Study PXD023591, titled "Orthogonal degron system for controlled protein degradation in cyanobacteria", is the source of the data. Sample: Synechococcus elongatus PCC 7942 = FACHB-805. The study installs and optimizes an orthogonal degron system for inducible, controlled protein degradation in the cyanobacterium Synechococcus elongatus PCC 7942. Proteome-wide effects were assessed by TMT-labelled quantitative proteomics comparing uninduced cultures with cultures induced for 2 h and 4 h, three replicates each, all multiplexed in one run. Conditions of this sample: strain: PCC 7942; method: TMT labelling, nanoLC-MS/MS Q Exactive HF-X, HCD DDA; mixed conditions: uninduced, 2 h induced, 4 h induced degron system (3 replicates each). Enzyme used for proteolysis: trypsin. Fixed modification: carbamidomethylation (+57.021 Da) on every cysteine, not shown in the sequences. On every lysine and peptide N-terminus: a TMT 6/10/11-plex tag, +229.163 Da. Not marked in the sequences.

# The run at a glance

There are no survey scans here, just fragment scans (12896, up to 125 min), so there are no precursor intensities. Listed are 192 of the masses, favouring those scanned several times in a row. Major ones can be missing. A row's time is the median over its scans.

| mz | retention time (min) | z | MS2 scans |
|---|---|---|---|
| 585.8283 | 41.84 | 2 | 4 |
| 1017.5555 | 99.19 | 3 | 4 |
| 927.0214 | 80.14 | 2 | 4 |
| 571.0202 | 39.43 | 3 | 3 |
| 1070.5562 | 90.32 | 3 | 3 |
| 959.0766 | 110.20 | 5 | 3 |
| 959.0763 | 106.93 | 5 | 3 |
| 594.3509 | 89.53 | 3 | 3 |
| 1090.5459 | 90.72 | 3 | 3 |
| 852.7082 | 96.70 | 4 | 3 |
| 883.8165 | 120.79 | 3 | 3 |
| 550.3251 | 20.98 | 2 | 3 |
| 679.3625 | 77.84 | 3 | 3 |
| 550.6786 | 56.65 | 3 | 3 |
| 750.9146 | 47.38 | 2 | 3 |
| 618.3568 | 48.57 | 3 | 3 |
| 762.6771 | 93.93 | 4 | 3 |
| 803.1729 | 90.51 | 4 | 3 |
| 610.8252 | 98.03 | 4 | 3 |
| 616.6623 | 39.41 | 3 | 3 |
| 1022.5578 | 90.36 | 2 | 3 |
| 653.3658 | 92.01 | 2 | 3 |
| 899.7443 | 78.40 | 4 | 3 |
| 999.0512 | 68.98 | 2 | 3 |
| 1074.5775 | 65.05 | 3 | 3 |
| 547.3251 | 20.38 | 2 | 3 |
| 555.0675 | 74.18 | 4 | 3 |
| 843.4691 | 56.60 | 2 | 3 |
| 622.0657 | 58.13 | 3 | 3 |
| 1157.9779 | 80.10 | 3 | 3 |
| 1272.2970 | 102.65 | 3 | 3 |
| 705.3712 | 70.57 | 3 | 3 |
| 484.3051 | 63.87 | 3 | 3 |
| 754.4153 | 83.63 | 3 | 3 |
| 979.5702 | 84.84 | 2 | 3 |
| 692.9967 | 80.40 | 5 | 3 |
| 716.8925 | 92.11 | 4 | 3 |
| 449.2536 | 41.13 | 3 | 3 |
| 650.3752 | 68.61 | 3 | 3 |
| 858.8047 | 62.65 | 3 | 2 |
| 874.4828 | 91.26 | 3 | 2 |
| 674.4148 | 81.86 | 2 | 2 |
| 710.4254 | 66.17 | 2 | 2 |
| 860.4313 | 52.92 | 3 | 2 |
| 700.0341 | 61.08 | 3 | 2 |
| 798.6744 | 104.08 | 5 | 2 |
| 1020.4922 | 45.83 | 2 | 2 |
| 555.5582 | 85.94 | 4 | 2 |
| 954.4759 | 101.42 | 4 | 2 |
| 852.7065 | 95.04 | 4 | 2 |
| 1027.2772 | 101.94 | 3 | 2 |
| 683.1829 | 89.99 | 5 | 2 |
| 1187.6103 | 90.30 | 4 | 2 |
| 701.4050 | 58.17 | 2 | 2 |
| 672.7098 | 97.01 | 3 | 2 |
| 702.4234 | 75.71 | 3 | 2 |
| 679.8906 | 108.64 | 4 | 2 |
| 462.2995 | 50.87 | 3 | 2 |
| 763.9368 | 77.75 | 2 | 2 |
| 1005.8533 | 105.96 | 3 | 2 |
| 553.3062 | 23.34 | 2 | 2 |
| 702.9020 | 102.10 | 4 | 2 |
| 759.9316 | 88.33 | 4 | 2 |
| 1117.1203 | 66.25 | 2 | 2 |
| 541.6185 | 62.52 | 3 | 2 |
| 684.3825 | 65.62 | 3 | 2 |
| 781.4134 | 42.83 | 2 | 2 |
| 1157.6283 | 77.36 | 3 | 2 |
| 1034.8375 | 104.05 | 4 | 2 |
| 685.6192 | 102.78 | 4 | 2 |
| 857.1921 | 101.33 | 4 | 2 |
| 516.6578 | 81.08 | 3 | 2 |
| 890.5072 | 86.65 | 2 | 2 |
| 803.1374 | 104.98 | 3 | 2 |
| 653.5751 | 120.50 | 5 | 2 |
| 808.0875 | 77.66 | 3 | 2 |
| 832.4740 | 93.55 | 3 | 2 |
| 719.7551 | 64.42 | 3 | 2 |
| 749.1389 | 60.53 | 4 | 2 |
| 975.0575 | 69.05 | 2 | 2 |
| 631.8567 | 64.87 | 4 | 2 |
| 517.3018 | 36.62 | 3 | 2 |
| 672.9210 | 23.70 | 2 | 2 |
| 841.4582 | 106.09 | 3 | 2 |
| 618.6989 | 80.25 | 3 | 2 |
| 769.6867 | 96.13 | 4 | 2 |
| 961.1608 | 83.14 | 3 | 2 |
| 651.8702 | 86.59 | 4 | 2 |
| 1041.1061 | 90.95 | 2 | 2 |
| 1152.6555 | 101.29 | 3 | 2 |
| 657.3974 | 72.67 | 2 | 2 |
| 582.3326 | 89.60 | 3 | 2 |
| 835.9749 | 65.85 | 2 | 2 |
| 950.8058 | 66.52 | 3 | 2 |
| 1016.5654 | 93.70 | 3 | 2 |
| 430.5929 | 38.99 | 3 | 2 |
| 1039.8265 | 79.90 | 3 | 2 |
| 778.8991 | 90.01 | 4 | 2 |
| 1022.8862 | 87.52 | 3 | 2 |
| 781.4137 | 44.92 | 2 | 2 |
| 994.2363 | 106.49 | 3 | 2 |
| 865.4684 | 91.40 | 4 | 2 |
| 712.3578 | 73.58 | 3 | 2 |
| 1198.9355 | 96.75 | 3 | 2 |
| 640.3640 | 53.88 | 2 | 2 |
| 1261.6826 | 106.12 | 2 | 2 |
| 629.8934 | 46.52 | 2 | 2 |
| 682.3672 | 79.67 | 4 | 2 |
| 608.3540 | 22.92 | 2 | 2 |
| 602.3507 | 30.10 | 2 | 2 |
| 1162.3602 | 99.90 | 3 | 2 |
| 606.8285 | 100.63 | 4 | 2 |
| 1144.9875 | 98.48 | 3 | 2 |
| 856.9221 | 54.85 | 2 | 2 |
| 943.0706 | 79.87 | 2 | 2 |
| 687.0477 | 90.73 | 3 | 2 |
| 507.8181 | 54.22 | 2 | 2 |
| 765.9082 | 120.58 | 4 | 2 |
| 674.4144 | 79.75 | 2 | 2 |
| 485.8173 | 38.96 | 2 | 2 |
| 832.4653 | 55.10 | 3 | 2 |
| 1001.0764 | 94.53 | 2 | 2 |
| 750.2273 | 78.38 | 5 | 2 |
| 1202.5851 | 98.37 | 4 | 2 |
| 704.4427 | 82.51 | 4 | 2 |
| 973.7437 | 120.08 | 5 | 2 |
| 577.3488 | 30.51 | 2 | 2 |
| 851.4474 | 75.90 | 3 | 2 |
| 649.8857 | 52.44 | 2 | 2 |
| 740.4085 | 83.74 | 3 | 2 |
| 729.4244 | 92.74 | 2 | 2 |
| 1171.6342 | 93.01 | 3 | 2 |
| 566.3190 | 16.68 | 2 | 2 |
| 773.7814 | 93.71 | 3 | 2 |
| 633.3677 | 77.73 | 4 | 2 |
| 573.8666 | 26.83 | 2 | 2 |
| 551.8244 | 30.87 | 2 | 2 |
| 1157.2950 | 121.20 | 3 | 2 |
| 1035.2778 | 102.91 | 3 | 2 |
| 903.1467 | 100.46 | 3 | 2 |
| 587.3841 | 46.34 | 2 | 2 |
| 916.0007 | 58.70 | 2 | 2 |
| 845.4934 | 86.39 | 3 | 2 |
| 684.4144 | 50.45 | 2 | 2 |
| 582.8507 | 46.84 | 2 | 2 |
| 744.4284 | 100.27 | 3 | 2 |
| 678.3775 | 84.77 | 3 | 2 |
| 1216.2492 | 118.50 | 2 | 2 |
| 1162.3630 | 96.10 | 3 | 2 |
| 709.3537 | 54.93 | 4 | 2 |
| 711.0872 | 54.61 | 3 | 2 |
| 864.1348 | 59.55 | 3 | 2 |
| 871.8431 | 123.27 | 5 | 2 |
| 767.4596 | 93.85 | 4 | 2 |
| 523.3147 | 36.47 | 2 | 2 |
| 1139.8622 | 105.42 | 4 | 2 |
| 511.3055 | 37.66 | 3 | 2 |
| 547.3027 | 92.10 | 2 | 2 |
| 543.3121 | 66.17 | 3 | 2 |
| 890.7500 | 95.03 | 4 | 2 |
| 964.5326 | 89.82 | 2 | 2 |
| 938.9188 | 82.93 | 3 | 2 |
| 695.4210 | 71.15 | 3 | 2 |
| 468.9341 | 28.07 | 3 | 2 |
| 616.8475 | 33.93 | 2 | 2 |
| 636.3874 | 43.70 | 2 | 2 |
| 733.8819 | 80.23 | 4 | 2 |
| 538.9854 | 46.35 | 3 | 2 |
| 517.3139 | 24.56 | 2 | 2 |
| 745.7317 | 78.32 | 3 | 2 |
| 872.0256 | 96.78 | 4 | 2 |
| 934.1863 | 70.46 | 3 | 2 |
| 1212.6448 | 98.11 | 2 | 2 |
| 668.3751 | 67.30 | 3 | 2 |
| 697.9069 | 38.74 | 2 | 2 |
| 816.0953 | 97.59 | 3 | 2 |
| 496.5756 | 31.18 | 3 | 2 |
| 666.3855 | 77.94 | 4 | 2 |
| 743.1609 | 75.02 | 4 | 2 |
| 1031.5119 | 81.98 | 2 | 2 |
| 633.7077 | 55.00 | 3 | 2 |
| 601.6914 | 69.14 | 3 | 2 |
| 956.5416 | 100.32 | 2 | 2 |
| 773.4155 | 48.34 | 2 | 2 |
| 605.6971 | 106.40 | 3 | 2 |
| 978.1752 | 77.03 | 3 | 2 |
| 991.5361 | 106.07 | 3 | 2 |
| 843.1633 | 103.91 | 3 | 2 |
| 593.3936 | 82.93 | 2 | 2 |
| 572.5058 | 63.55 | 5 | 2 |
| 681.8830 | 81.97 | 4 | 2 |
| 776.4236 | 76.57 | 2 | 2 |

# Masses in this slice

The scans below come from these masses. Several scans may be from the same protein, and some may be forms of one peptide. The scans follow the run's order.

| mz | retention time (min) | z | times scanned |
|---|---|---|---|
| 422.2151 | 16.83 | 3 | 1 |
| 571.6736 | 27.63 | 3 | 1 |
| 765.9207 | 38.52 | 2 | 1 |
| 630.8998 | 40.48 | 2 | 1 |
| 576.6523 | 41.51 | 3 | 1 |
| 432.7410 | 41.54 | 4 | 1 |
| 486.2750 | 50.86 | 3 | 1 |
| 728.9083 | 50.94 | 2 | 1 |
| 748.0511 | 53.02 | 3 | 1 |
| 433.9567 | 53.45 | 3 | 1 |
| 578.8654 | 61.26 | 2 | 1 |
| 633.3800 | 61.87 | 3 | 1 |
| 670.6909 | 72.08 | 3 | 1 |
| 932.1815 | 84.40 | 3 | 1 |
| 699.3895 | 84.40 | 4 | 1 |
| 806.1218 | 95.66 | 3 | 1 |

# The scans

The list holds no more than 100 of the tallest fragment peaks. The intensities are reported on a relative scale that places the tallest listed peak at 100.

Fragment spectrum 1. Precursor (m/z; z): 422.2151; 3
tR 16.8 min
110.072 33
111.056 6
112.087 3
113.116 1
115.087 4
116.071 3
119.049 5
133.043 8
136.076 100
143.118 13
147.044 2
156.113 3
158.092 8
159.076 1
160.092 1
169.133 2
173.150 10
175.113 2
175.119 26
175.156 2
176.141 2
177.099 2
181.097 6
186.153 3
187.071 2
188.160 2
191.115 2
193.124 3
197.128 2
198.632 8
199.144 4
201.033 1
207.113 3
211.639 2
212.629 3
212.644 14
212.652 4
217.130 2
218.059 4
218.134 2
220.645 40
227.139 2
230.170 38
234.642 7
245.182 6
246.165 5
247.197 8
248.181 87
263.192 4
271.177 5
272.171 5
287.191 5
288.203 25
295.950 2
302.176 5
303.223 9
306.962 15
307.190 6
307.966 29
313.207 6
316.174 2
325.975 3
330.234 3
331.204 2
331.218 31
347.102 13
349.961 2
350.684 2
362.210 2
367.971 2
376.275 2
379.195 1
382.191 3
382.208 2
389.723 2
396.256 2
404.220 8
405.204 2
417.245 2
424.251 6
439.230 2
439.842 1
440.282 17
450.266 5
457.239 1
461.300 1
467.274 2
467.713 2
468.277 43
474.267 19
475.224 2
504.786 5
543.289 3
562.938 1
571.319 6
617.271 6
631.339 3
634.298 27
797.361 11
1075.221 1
Identified fragments: 175.119 -> y1, 288.203 -> y2, 417.245 -> y3, 474.267 -> y4, 634.298 -> y5, 797.361 -> y6, 467.713 -> y7^2+, 331.218 -> b1, 468.277 -> b2, 234.642 -> b2^2+, 631.339 -> b3, 316.174 -> b3^2+, 158.092 -> y1-NH3, 271.177 -> y2-NH3, 457.239 -> y4-NH3, 617.271 -> y5-NH3, 450.266 -> b2-H2O, 303.223 -> a1, 440.282 -> a2, 159.076 -> int(GE-CO), 187.071 -> int(GE), 218.059 -> int(CG), 347.102 -> int(CGE), 110.072 -> imm(H), 112.087 -> imm(R-NH3), 133.043 -> imm(C(cam)), 136.076 -> imm(Y), 230.170 -> whole tag
Rank 1: THYCGELR
Confidence: 0.99
From: Aspartate--tRNA(Asp/Asn) ligase (aspS, Q31NM6)

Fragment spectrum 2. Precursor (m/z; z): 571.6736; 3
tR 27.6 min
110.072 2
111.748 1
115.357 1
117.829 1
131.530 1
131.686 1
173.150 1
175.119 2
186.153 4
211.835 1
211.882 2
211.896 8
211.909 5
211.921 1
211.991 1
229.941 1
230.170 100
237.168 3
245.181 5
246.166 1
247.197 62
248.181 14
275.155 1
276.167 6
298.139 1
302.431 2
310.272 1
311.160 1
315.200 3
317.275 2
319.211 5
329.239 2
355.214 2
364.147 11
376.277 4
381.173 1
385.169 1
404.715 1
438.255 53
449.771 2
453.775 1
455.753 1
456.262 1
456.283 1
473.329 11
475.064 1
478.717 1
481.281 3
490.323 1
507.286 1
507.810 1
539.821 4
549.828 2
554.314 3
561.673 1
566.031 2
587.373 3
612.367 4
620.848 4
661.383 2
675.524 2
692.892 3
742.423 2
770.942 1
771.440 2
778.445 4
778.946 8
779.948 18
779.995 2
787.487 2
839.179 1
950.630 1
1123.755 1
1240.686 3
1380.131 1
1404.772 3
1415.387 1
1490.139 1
Identified fragments: 376.277 -> y1, 473.329 -> y2, 237.168 -> y2^2+, 587.373 -> y3, 787.487 -> y5, 692.892 -> y11^2+, 329.239 -> b1, 315.200 -> b4^2+, 507.286 -> b8^2+, 1240.686 -> b10, 620.848 -> b10^2+, 612.367 -> b4-NH3, 355.214 -> b5-NH3^2+, 230.170 -> whole tag
Rank 1: VSGRPAESLNPK
Confidence: 0.90
From: Aspartate--tRNA(Asp/Asn) ligase (aspS, Q31NM6)

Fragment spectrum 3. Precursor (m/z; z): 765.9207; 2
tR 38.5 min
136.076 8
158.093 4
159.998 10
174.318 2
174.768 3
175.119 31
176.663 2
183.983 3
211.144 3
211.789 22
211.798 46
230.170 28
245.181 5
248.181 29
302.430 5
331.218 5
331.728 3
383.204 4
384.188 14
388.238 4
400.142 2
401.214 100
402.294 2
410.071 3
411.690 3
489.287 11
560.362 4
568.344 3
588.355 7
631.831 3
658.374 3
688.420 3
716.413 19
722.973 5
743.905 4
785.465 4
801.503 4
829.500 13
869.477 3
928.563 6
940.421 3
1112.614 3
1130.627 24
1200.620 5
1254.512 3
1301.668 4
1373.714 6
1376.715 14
Identified fragments: 175.119 -> y1, 401.214 -> y3, 1200.620 -> y11, 331.218 -> b1, 388.238 -> b2, 489.287 -> b3, 588.355 -> b4, 716.413 -> b5, 829.500 -> b6, 928.563 -> b7, 1130.627 -> b9, 158.093 -> y1-NH3, 383.204 -> y3-H2O, 384.188 -> y3-NH3, 1112.614 -> b9-H2O, 560.362 -> a4, 688.420 -> a5, 801.503 -> a6, 230.170 -> whole tag
Rank 1: TGTVQIVSDPER
Confidence: 0.99
From: Aspartate--tRNA(Asp/Asn) ligase (aspS, Q31NM6)

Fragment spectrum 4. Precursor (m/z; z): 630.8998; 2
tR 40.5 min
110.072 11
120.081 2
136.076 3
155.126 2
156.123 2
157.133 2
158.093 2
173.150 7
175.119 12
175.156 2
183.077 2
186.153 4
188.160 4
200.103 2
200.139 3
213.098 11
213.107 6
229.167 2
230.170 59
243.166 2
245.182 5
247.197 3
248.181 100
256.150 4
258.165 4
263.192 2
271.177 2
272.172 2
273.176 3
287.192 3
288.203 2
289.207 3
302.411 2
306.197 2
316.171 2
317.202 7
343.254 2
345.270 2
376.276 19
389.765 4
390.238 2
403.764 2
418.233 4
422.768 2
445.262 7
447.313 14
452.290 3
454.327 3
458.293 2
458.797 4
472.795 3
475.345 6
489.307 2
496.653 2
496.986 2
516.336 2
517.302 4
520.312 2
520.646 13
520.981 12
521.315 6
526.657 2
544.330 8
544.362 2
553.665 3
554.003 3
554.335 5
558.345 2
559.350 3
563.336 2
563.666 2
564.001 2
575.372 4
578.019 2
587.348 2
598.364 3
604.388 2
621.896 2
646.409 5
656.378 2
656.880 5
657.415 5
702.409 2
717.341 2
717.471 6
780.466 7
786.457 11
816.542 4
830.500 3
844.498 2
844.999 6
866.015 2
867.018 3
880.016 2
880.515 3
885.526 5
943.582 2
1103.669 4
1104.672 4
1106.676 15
Identified fragments: 376.276 -> y1, 475.345 -> y2, 604.388 -> y3, 717.471 -> y4, 816.542 -> y5, 317.202 -> b1, 445.262 -> b2, 544.330 -> b3, 657.415 -> b4, 786.457 -> b5, 885.526 -> b6, 289.207 -> a1, 516.336 -> a3, 621.896 -> prec-H2O^2+, 230.170 -> whole tag
Rank 1: SQVLEVK
Confidence: 0.99
From: Ribosome maturation factor RimP (rimP, Q31LL6)

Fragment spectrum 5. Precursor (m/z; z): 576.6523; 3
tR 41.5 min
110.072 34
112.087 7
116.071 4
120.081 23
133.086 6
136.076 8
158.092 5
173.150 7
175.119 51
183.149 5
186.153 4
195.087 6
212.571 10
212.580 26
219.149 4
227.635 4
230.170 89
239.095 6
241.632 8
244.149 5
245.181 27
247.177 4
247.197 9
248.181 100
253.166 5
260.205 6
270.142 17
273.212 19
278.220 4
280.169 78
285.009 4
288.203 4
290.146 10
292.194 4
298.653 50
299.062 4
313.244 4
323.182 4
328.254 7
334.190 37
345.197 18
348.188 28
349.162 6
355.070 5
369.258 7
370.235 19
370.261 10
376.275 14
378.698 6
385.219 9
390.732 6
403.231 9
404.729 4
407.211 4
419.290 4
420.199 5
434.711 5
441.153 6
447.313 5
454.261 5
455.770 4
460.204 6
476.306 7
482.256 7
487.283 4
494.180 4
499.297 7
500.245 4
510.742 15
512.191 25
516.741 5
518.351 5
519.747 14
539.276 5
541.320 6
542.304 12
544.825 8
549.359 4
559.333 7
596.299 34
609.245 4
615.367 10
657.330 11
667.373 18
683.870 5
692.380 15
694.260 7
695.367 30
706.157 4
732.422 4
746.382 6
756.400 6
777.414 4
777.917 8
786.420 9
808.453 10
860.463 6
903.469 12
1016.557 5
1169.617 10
Identified fragments: 175.119 -> y1, 290.146 -> y2, 559.333 -> y4, 280.169 -> y4^2+, 692.380 -> y12^2+, 345.197 -> b1, 482.256 -> b2, 241.632 -> b2^2+, 539.276 -> b3, 270.142 -> b3^2+, 596.299 -> b4, 298.653 -> b4^2+, 695.367 -> b5, 348.188 -> b5^2+, 808.453 -> b6, 404.729 -> b6^2+, 1169.617 -> b9, 777.414 -> b12^2+, 158.092 -> y1-NH3, 541.320 -> y4-H2O, 542.304 -> y4-NH3, 657.330 -> y5-NH3, 756.400 -> y6-NH3, 903.469 -> y7-NH3, 1016.557 -> y8-NH3, 683.870 -> y12-NH3^2+, 454.261 -> a2, 667.373 -> a5, 195.087 -> int(HG), 385.219 -> int(DLR), 500.245 -> int(DLRD), 110.072 -> imm(H), 112.087 -> imm(R-NH3), 120.081 -> imm(F), 230.170 -> whole tag, 777.917 -> b12^2+ iso1
Rank 1: DHGGVIFVDLRDR
Confidence: 0.99
From: Aspartate--tRNA(Asp/Asn) ligase (aspS, Q31NM6)

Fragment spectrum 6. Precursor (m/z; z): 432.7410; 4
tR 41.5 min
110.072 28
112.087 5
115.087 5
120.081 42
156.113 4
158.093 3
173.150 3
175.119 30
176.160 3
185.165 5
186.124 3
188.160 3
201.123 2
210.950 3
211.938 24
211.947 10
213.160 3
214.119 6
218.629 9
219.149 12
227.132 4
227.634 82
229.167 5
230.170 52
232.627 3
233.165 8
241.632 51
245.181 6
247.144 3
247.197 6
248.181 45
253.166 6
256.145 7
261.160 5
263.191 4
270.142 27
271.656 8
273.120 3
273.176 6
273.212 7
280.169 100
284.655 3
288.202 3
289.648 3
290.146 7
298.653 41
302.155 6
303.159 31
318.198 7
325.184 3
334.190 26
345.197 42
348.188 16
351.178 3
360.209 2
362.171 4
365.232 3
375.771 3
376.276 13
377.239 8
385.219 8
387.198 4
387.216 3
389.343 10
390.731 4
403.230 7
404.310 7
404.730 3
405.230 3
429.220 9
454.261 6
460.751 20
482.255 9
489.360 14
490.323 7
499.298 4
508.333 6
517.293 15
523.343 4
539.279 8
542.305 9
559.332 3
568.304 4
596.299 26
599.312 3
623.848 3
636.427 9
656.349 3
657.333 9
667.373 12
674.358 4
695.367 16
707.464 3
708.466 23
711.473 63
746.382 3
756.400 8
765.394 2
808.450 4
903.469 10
Same neutral mass as scan 5, at another charge and at about the same time. Recurring here: that scan's b5, b5^2+, b6, b6^2+, y1, y2, y4 and y4^2+.
Identified fragments: 175.119 -> y1, 290.146 -> y2, 559.332 -> y4, 280.169 -> y4^2+, 674.358 -> y5, 387.216 -> y6^2+, 460.751 -> y7^2+, 517.293 -> y8^2+, 623.848 -> y11^2+, 345.197 -> b1, 482.255 -> b2, 241.632 -> b2^2+, 539.279 -> b3, 270.142 -> b3^2+, 596.299 -> b4, 298.653 -> b4^2+, 695.367 -> b5, 348.188 -> b5^2+, 808.450 -> b6, 404.730 -> b6^2+, 158.093 -> y1-NH3, 273.120 -> y2-NH3, 429.220 -> y3-NH3, 542.305 -> y4-NH3, 271.656 -> y4-NH3^2+, 656.349 -> y5-H2O, 657.333 -> y5-NH3, 756.400 -> y6-NH3, 903.469 -> y7-NH3, 232.627 -> b2-H2O^2+, 289.648 -> b4-H2O^2+, 454.261 -> a2, 568.304 -> a4, 667.373 -> a5, 185.165 -> int(VI-CO), 213.160 -> int(VI), 214.119 -> int(GGV), 219.149 -> int(FV-CO), 233.165 -> int(IF-CO), 247.144 -> int(FV), 261.160 -> int(IF), 351.178 -> int(HGGV), 362.171 -> int(FVD), 385.219 -> int(DLR), 110.072 -> imm(H), 112.087 -> imm(R-NH3), 120.081 -> imm(F), 230.170 -> whole tag, 405.230 -> b6^2+ iso1
Rank 1: DHGGVIFVDLRDR
Confidence: 0.99
From: Aspartate--tRNA(Asp/Asn) ligase (aspS, Q31NM6)

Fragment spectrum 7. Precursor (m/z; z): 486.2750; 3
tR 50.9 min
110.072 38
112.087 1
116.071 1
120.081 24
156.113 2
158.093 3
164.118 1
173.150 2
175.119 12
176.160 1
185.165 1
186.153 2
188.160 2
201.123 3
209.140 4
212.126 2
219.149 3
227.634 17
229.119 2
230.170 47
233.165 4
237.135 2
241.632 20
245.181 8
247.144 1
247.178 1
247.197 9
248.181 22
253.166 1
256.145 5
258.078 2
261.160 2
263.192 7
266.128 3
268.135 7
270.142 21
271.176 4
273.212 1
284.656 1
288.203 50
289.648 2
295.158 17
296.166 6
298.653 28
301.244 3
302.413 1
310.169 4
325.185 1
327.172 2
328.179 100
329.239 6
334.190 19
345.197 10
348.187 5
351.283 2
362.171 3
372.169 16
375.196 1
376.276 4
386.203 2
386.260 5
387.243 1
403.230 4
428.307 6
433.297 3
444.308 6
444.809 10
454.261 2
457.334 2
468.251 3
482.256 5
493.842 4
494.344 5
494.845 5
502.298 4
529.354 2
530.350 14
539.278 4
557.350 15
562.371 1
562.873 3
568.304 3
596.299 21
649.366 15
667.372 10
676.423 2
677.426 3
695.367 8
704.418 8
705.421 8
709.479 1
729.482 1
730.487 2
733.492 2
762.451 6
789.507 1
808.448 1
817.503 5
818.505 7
Against scan 6, the neutral mass is about 271.13 Da lighter. Shared peaks include that scan's b3, b3^2+, b4, b4^2+, b5, b5^2+, b6 and y1. Shifted by that mass, divided by the ion's charge: scan 6's y4 to 288.203 (y2 here), y5 to 403.230 (y3 here), y7^2+ to 325.185 (y5^2+ here).
Identified fragments: 175.119 -> y1, 288.203 -> y2, 403.230 -> y3, 502.298 -> y4, 649.366 -> y5, 325.185 -> y5^2+, 762.451 -> y6, 345.197 -> b1, 482.256 -> b2, 241.632 -> b2^2+, 539.278 -> b3, 270.142 -> b3^2+, 596.299 -> b4, 298.653 -> b4^2+, 695.367 -> b5, 348.187 -> b5^2+, 808.448 -> b6, 158.093 -> y1-NH3, 271.176 -> y2-NH3, 386.203 -> y3-NH3, 289.648 -> b4-H2O^2+, 454.261 -> a2, 568.304 -> a4, 667.372 -> a5, 362.171 -> int(FVD), 110.072 -> imm(H), 112.087 -> imm(R-NH3), 120.081 -> imm(F), 230.170 -> whole tag
Rank 1: DHGGVIFVDLR
Confidence: 0.99
From: Aspartate--tRNA(Asp/Asn) ligase (aspS, Q31NM6)
Another precursor seems to contribute: VVEFLHVKPGK (4+), giving 376.276 -> y1, 428.307 -> b2, 433.297 -> y2, 530.350 -> y3, 557.350 -> b3, 704.418 -> b4, 817.503 -> b5

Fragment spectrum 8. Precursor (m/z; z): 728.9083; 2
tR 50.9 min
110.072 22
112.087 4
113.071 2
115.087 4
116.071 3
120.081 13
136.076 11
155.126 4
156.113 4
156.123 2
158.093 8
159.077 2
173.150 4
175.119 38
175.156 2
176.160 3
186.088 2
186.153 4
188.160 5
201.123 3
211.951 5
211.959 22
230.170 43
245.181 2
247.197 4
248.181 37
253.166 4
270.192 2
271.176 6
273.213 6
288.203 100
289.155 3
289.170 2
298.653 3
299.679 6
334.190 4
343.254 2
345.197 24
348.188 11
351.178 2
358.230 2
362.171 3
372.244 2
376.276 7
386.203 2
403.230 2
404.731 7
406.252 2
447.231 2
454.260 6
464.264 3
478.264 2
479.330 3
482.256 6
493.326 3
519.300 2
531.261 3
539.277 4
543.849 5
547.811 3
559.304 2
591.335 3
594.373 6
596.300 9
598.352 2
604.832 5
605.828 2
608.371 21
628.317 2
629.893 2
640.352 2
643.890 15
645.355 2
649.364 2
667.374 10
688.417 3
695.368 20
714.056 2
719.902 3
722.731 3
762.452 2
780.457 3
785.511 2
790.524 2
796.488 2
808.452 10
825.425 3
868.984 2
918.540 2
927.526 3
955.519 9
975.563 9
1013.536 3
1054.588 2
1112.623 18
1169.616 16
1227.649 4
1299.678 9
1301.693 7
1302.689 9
The same neutral mass as scan 7, in a different charge state and at about the same time. Shared peaks include scan 7's b5, b5^2+, b6, y1, y2, y3, y5 and y6.
Identified fragments: 175.119 -> y1, 288.203 -> y2, 403.230 -> y3, 649.364 -> y5, 762.452 -> y6, 918.540 -> y8, 975.563 -> y9, 1112.623 -> y10, 345.197 -> b1, 482.256 -> b2, 539.277 -> b3, 596.300 -> b4, 695.368 -> b5, 348.188 -> b5^2+, 808.452 -> b6, 404.731 -> b6^2+, 955.519 -> b7, 478.264 -> b7^2+, 1054.588 -> b8, 1169.616 -> b9, 158.093 -> y1-NH3, 270.192 -> y2-H2O, 271.176 -> y2-NH3, 386.203 -> y3-NH3, 547.811 -> y10-H2O^2+, 454.260 -> a2, 667.374 -> a5, 780.457 -> a6, 927.526 -> a7, 719.902 -> prec-H2O^2+, 351.178 -> int(HGGV), 362.171 -> int(FVD), 110.072 -> imm(H), 112.087 -> imm(R-NH3), 120.081 -> imm(F), 230.170 -> whole tag
Rank 1: DHGGVIFVDLR
Confidence: 0.99
From: Aspartate--tRNA(Asp/Asn) ligase (aspS, Q31NM6)

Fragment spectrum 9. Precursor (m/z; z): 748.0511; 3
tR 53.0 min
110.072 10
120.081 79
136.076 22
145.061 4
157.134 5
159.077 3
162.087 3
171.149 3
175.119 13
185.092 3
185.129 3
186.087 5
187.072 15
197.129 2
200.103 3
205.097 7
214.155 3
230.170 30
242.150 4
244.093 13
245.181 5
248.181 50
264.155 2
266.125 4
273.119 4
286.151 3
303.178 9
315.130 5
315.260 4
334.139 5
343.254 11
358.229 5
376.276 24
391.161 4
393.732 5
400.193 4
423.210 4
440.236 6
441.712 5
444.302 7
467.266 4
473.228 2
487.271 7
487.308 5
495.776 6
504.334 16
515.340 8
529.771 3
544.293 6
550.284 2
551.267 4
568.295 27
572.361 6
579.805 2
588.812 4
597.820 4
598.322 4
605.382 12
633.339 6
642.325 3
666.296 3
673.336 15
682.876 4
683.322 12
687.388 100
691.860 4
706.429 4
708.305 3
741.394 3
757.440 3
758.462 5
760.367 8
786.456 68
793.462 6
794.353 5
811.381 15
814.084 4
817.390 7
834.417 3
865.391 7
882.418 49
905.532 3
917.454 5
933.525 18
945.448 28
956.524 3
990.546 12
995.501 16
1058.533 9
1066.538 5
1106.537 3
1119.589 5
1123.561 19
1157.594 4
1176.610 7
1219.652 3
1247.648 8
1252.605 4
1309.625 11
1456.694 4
Identified fragments: 175.119 -> y1, 303.178 -> y2, 440.236 -> y3, 568.295 -> y4, 683.322 -> y5, 811.381 -> y6, 882.418 -> y7, 441.712 -> y7^2+, 995.501 -> y8, 1066.538 -> y9, 1123.561 -> y10, 1252.605 -> y11, 1309.625 -> y12, 1456.694 -> y13, 343.254 -> b1, 444.302 -> b2, 515.340 -> b3, 572.361 -> b4, 687.388 -> b5, 786.456 -> b6, 933.525 -> b7, 990.546 -> b8, 1119.589 -> b9, 1176.610 -> b10, 1247.648 -> b11, 286.151 -> y2-NH3, 423.210 -> y3-NH3, 550.284 -> y4-H2O, 551.267 -> y4-NH3, 666.296 -> y5-NH3, 794.353 -> y6-NH3, 865.391 -> y7-NH3, 1106.537 -> y10-NH3, 315.260 -> a1, 758.462 -> a6, 905.532 -> a7, 1219.652 -> a11, 157.134 -> int(AI-CO), 159.077 -> int(GE-CO), 185.129 -> int(AI), 187.072 -> int(GE), 200.103 -> int(AQ), 205.097 -> int(FG), 242.150 -> int(GAI), 244.093 -> int(QD), 266.125 -> int(QH), 315.130 -> int(AQD), 334.139 -> int(FGE), 391.161 -> int(FGEG), 110.072 -> imm(H), 120.081 -> imm(F), 230.170 -> whole tag
Rank 1: ITAGDVFGEGAIAQDQHQR
Confidence: 0.99
From: Cyclic nucleotide-binding domain (cNMP-BD) protein (Synpcc7942_1957, Q54777)

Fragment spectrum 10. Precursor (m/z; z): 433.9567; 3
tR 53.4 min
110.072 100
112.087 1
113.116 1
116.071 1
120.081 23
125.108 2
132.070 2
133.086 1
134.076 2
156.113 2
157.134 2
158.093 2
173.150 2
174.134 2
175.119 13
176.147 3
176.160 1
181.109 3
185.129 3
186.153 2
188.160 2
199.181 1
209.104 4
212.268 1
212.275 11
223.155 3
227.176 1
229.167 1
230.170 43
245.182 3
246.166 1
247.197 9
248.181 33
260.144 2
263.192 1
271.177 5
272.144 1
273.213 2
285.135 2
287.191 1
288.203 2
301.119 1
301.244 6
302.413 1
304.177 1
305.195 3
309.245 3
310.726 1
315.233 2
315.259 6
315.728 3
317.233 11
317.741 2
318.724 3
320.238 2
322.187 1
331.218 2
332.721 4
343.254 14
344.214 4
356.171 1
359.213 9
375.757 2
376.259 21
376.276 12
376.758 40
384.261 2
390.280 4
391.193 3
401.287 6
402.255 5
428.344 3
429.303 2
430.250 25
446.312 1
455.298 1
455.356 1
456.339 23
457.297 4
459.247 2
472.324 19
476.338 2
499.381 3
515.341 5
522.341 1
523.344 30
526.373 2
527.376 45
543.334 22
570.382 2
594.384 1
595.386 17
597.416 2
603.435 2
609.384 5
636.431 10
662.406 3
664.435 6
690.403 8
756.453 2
Identified fragments: 376.276 -> y1, 523.344 -> y2, 636.431 -> y3, 343.254 -> b1, 456.339 -> b2, 527.376 -> b3, 664.435 -> b4, 332.721 -> b4^2+, 315.259 -> a1, 428.344 -> a2, 499.381 -> a3, 322.187 -> int(IAH), 110.072 -> imm(H), 120.081 -> imm(F), 230.170 -> whole tag
Rank 1: LIAHIFK
Confidence: 0.99
From: Aspartate--tRNA(Asp/Asn) ligase (aspS, Q31NM6)
Another precursor seems to contribute: EAIFHALIR (3+), giving 175.119 -> y1, 288.203 -> y2, 401.287 -> y3, 430.250 -> b2, 472.324 -> y4, 543.334 -> b3, 609.384 -> y5, 690.403 -> b4, 756.453 -> y6

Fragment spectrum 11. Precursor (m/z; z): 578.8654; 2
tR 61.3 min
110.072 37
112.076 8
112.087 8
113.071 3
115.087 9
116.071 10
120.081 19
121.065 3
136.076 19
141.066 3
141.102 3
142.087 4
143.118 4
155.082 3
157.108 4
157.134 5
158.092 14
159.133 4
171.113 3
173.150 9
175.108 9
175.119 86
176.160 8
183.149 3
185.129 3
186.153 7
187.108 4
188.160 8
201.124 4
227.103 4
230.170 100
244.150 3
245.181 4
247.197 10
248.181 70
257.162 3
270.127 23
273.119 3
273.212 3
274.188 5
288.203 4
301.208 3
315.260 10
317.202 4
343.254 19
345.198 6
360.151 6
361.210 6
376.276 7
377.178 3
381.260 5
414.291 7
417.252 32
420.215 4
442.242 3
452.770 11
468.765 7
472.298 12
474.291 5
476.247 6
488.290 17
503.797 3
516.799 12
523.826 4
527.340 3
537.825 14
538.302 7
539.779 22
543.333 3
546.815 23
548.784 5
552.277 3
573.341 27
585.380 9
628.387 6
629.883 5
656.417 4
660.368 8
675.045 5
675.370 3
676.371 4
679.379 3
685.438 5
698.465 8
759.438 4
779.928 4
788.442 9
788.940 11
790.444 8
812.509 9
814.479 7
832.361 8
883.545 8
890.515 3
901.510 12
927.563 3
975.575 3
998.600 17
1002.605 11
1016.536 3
Identified fragments: 175.119 -> y1, 274.188 -> y2, 685.438 -> y6, 814.479 -> y7, 343.254 -> b1, 472.298 -> b2, 585.380 -> b3, 698.465 -> b4, 812.509 -> b5, 883.545 -> b6, 157.108 -> y1-H2O, 158.092 -> y1-NH3, 257.162 -> y2-NH3, 442.242 -> y4-NH3, 315.260 -> a1, 112.087 -> imm(R-NH3), 230.170 -> whole tag
Rank 1: IEILNAVR
Confidence: 0.99
From: Aspartate--tRNA(Asp/Asn) ligase (aspS, Q31NM6)

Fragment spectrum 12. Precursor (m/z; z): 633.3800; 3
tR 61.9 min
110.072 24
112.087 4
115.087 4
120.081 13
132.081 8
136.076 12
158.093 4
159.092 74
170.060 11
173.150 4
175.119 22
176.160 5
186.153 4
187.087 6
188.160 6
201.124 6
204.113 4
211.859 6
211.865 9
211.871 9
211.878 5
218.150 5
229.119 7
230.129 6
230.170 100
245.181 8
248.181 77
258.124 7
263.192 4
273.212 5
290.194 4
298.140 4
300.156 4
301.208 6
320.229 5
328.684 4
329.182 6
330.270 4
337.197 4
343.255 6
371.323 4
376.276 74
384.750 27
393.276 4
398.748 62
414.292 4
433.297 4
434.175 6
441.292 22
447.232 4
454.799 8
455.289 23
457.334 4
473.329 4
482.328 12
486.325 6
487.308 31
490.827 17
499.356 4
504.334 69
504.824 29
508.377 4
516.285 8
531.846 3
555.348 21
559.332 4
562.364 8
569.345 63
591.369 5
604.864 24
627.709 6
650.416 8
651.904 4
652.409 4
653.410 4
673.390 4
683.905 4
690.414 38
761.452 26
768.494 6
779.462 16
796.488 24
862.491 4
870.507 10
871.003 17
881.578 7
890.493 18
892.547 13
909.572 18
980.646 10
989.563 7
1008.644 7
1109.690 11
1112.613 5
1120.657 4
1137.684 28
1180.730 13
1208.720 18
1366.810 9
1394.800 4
Identified fragments: 376.276 -> y1, 504.334 -> y2, 690.414 -> y3, 761.452 -> y4, 890.493 -> y5, 989.563 -> y6, 343.255 -> b1, 499.356 -> b2, 796.488 -> b5, 398.748 -> b5^2+, 909.572 -> b6, 455.289 -> b6^2+, 1008.644 -> b7, 504.824 -> b7^2+, 1137.684 -> b8, 569.345 -> b8^2+, 1208.720 -> b9, 604.864 -> b9^2+, 1394.800 -> b10, 486.325 -> y2-H2O, 487.308 -> y2-NH3, 673.390 -> y3-NH3, 337.197 -> y3-NH3^2+, 482.328 -> b2-NH3, 290.194 -> b3-NH3^2+, 650.416 -> b4-NH3, 779.462 -> b5-NH3, 892.547 -> b6-NH3, 1120.657 -> b8-NH3, 768.494 -> a5, 881.578 -> a6, 980.646 -> a7, 1109.690 -> a8, 1180.730 -> a9, 1366.810 -> a10, 627.709 -> prec-NH3^3+, 201.124 -> int(VE-CO), 229.119 -> int(VE), 230.129 -> int(AW-CO), 258.124 -> int(AW), 298.140 -> int(PAE), 300.156 -> int(VEA), 112.087 -> imm(R-NH3), 159.092 -> imm(W), 230.170 -> whole tag
Rank 1: IRPAEIVEAWQK
Confidence: 0.99
From: Cyclic nucleotide-binding domain (cNMP-BD) protein (Synpcc7942_1957, Q54777)

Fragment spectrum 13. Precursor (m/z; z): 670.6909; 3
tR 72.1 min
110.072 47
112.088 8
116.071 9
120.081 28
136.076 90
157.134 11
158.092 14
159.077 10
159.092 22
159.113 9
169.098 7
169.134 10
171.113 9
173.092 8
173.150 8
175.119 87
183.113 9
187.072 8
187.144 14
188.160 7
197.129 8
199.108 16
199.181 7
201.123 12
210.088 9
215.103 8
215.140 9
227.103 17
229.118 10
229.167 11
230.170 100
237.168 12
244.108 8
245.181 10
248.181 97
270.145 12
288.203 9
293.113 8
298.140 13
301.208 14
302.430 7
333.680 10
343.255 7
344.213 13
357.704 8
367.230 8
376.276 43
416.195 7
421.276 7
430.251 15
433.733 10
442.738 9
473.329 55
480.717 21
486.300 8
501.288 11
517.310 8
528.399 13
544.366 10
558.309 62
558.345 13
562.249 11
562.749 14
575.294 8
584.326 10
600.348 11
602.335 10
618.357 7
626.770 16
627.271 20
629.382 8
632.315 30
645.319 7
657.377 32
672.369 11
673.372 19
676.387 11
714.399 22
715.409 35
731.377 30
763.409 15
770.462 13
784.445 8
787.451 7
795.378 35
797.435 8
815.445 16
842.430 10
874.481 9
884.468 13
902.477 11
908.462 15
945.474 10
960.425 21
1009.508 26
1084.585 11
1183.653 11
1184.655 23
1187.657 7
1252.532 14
Identified fragments: 175.119 -> y1, 575.294 -> y4, 632.315 -> y5, 795.378 -> y6, 908.462 -> y7, 1009.508 -> y8, 301.208 -> b1, 430.251 -> b2, 558.309 -> b3, 657.377 -> b4, 714.399 -> b5, 815.445 -> b6, 902.477 -> b7, 158.092 -> y1-NH3, 797.435 -> b6-H2O, 884.468 -> b7-H2O, 1084.585 -> b9-H2O, 629.382 -> a4, 787.451 -> a6, 874.481 -> a7, 112.088 -> imm(R-NH3), 136.076 -> imm(Y), 159.092 -> imm(W), 230.170 -> whole tag
Rank 1: AEQVGTSVTLYGWVDR
Confidence: 0.99
From: Aspartate--tRNA(Asp/Asn) ligase (aspS, Q31NM6)

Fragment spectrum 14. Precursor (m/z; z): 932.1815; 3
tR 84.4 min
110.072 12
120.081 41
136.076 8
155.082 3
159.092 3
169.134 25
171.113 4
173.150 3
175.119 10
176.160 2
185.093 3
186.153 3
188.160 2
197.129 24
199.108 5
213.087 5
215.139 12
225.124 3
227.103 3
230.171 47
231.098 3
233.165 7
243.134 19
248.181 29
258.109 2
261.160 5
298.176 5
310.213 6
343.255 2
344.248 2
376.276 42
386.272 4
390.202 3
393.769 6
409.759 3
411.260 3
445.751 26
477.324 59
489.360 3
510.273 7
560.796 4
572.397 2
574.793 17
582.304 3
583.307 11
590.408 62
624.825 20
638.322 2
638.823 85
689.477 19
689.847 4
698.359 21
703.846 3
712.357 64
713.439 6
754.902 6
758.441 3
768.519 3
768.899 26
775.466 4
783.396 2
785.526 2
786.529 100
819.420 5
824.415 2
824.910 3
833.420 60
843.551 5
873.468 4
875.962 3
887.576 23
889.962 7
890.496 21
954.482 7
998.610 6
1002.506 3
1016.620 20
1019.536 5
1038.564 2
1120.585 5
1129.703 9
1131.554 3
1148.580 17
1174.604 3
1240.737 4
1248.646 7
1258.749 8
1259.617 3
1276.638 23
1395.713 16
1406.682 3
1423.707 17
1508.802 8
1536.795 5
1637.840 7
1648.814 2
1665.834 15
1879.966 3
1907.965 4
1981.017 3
Identified fragments: 376.276 -> y1, 477.324 -> y2, 590.408 -> y3, 689.477 -> y4, 786.529 -> y5, 393.769 -> y5^2+, 887.576 -> y6, 1016.620 -> y7, 1129.703 -> y8, 1258.749 -> y9, 386.272 -> b1, 775.466 -> b4, 890.496 -> b5, 445.751 -> b5^2+, 1019.536 -> b6, 510.273 -> b6^2+, 1148.580 -> b7, 574.793 -> b7^2+, 1276.638 -> b8, 638.823 -> b8^2+, 1423.707 -> b9, 712.357 -> b9^2+, 1536.795 -> b10, 768.899 -> b10^2+, 1665.834 -> b11, 833.420 -> b11^2+, 889.962 -> b12^2+, 1907.965 -> b13, 954.482 -> b13^2+, 572.397 -> y3-H2O, 768.519 -> y5-H2O, 998.610 -> y7-H2O, 1240.737 -> y9-H2O, 758.441 -> b4-NH3, 873.468 -> b5-NH3, 1002.506 -> b6-NH3, 1131.554 -> b7-NH3, 1259.617 -> b8-NH3, 1406.682 -> b9-NH3, 703.846 -> b9-NH3^2+, 1648.814 -> b11-NH3, 824.415 -> b11-H2O^2+, 824.910 -> b11-NH3^2+, 1120.585 -> a7, 1248.646 -> a8, 1395.713 -> a9, 1508.802 -> a10, 1637.840 -> a11, 1879.966 -> a13, 169.134 -> int(PV-CO), 171.113 -> int(TP-CO), 197.129 -> int(PV), 199.108 -> int(TP), 213.087 -> int(ET-H2O), 215.139 -> int(LT), 225.124 -> int(LE-H2O), 231.098 -> int(ET), 233.165 -> int(FL-CO), 243.134 -> int(LE), 258.109 -> int(EQ), 261.160 -> int(FL), 298.176 -> int(TPV), 310.213 -> int(PVL), 390.202 -> int(FLE), 411.260 -> int(TPVL), 120.081 -> imm(F), 230.171 -> whole tag
Rank 1: RFLEDEEQFIEIETPVLTK
Confidence: 0.99
From: Aspartate--tRNA(Asp/Asn) ligase (aspS, Q31NM6)

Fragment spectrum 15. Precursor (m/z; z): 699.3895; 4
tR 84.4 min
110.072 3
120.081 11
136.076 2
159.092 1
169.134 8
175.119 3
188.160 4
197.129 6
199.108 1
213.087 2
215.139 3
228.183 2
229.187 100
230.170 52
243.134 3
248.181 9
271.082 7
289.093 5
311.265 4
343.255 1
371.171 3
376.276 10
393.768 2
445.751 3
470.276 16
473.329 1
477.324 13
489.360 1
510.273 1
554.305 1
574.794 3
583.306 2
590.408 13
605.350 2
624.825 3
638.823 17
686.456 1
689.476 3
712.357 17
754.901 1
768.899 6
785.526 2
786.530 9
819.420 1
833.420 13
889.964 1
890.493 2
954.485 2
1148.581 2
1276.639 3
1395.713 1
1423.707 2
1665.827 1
The same neutral mass as scan 14, at another charge and at about the same time. The peaks in common include scan 14's b12^2+, b13^2+, y1, y2, y3, y4, y5 and y5^2+.
Identified fragments: 376.276 -> y1, 477.324 -> y2, 590.408 -> y3, 689.476 -> y4, 786.530 -> y5, 393.768 -> y5^2+, 890.493 -> b5, 445.751 -> b5^2+, 510.273 -> b6^2+, 1148.581 -> b7, 574.794 -> b7^2+, 1276.639 -> b8, 638.823 -> b8^2+, 1423.707 -> b9, 712.357 -> b9^2+, 768.899 -> b10^2+, 1665.827 -> b11, 833.420 -> b11^2+, 889.964 -> b12^2+, 954.485 -> b13^2+, 1395.713 -> a9, 120.081 -> imm(F), 230.170 -> whole tag
Rank 1: RFLEDEEQFIEIETPVLTK
Confidence: 0.99
From: Aspartate--tRNA(Asp/Asn) ligase (aspS, Q31NM6)

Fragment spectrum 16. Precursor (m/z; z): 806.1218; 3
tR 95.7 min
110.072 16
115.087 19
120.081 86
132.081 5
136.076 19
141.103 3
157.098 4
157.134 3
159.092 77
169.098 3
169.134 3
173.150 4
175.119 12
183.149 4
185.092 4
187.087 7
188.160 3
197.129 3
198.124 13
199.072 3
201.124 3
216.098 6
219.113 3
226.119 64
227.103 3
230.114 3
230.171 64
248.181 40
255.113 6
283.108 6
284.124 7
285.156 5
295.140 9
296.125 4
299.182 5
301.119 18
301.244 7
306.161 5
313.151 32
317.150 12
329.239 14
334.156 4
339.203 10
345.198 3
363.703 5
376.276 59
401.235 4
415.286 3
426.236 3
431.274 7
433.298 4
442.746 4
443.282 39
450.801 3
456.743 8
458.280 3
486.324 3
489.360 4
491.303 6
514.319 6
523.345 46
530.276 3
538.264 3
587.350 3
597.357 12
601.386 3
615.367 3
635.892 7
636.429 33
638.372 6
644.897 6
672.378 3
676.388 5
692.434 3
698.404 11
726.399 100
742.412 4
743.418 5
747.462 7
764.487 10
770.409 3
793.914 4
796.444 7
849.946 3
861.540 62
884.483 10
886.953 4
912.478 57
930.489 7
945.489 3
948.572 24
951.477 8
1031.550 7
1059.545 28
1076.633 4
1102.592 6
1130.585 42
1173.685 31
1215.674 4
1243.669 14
Identified fragments: 376.276 -> y1, 523.345 -> y2, 636.429 -> y3, 764.487 -> y4, 861.540 -> y5, 431.274 -> y5^2+, 948.572 -> y6, 1076.633 -> y7, 1173.685 -> y8, 587.350 -> y8^2+, 329.239 -> b1, 443.282 -> b2, 597.357 -> b4, 726.399 -> b5, 912.478 -> b6, 1059.545 -> b7, 1130.585 -> b8, 1243.669 -> b9, 747.462 -> y4-NH3, 301.244 -> a1, 415.286 -> a2, 698.404 -> a5, 884.483 -> a6, 1031.550 -> a7, 1102.592 -> a8, 1215.674 -> a9, 157.098 -> int(SP-CO), 185.092 -> int(SP), 198.124 -> int(PQ-CO), 216.098 -> int(QS), 219.113 -> int(FA), 226.119 -> int(PQ), 284.124 -> int(PGE), 295.140 -> int(PQS-H2O), 306.161 -> int(WF-CO), 313.151 -> int(PQS), 334.156 -> int(WF), 339.203 -> int(LPQ), 426.236 -> int(LPQS), 538.264 -> int(PQSPQ), 120.081 -> imm(F), 159.092 -> imm(W), 230.171 -> whole tag
Rank 1: VNPGEWFALPQSPQLFK
Confidence: 0.99
From: Aspartate--tRNA(Asp/Asn) ligase (aspS, Q31NM6)

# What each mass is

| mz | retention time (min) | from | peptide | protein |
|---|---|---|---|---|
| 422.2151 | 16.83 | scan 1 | THYCGELR | aspS |
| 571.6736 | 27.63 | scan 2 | VSGRPAESLNPK | aspS |
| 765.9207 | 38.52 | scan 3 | TGTVQIVSDPER | aspS |
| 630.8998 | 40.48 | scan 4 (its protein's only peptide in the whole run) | SQVLEVK | rimP (rests on one peptide) |
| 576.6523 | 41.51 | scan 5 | DHGGVIFVDLRDR | aspS |
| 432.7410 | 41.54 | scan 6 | DHGGVIFVDLRDR | aspS |
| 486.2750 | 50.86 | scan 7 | DHGGVIFVDLR | aspS |
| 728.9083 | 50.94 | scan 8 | DHGGVIFVDLR | aspS |
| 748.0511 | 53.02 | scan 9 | ITAGDVFGEGAIAQDQHQR | Cyclic nucleotide-binding domain (cNMP-BD) protein (Q54777) |
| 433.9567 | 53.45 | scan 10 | LIAHIFK | aspS |
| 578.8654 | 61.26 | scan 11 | IEILNAVR | aspS |
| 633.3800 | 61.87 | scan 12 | IRPAEIVEAWQK | Cyclic nucleotide-binding domain (cNMP-BD) protein (Q54777) |
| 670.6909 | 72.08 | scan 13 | AEQVGTSVTLYGWVDR | aspS |
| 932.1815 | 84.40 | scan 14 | RFLEDEEQFIEIETPVLTK | aspS |
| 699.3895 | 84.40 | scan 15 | RFLEDEEQFIEIETPVLTK | aspS |
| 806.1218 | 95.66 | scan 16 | VNPGEWFALPQSPQLFK | aspS |

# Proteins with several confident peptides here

- Scans 1, 2, 3, 5, 6, 7, 8, 10, 11, 13, 14, 15 and 16: 10 peptides of Aspartate--tRNA(Asp/Asn) ligase (aspS, Q31NM6). These scans cover residues 3-26, 29-53, 76-87, 100-107, 156-174, 189-205 and 258-264 of its 599 residues.
- Scans 9 and 12: 2 peptides of Cyclic nucleotide-binding domain (cNMP-BD) protein (Synpcc7942_1957, Q54777). These scans cover residues 20-31 and 74-92 of its 145 residues.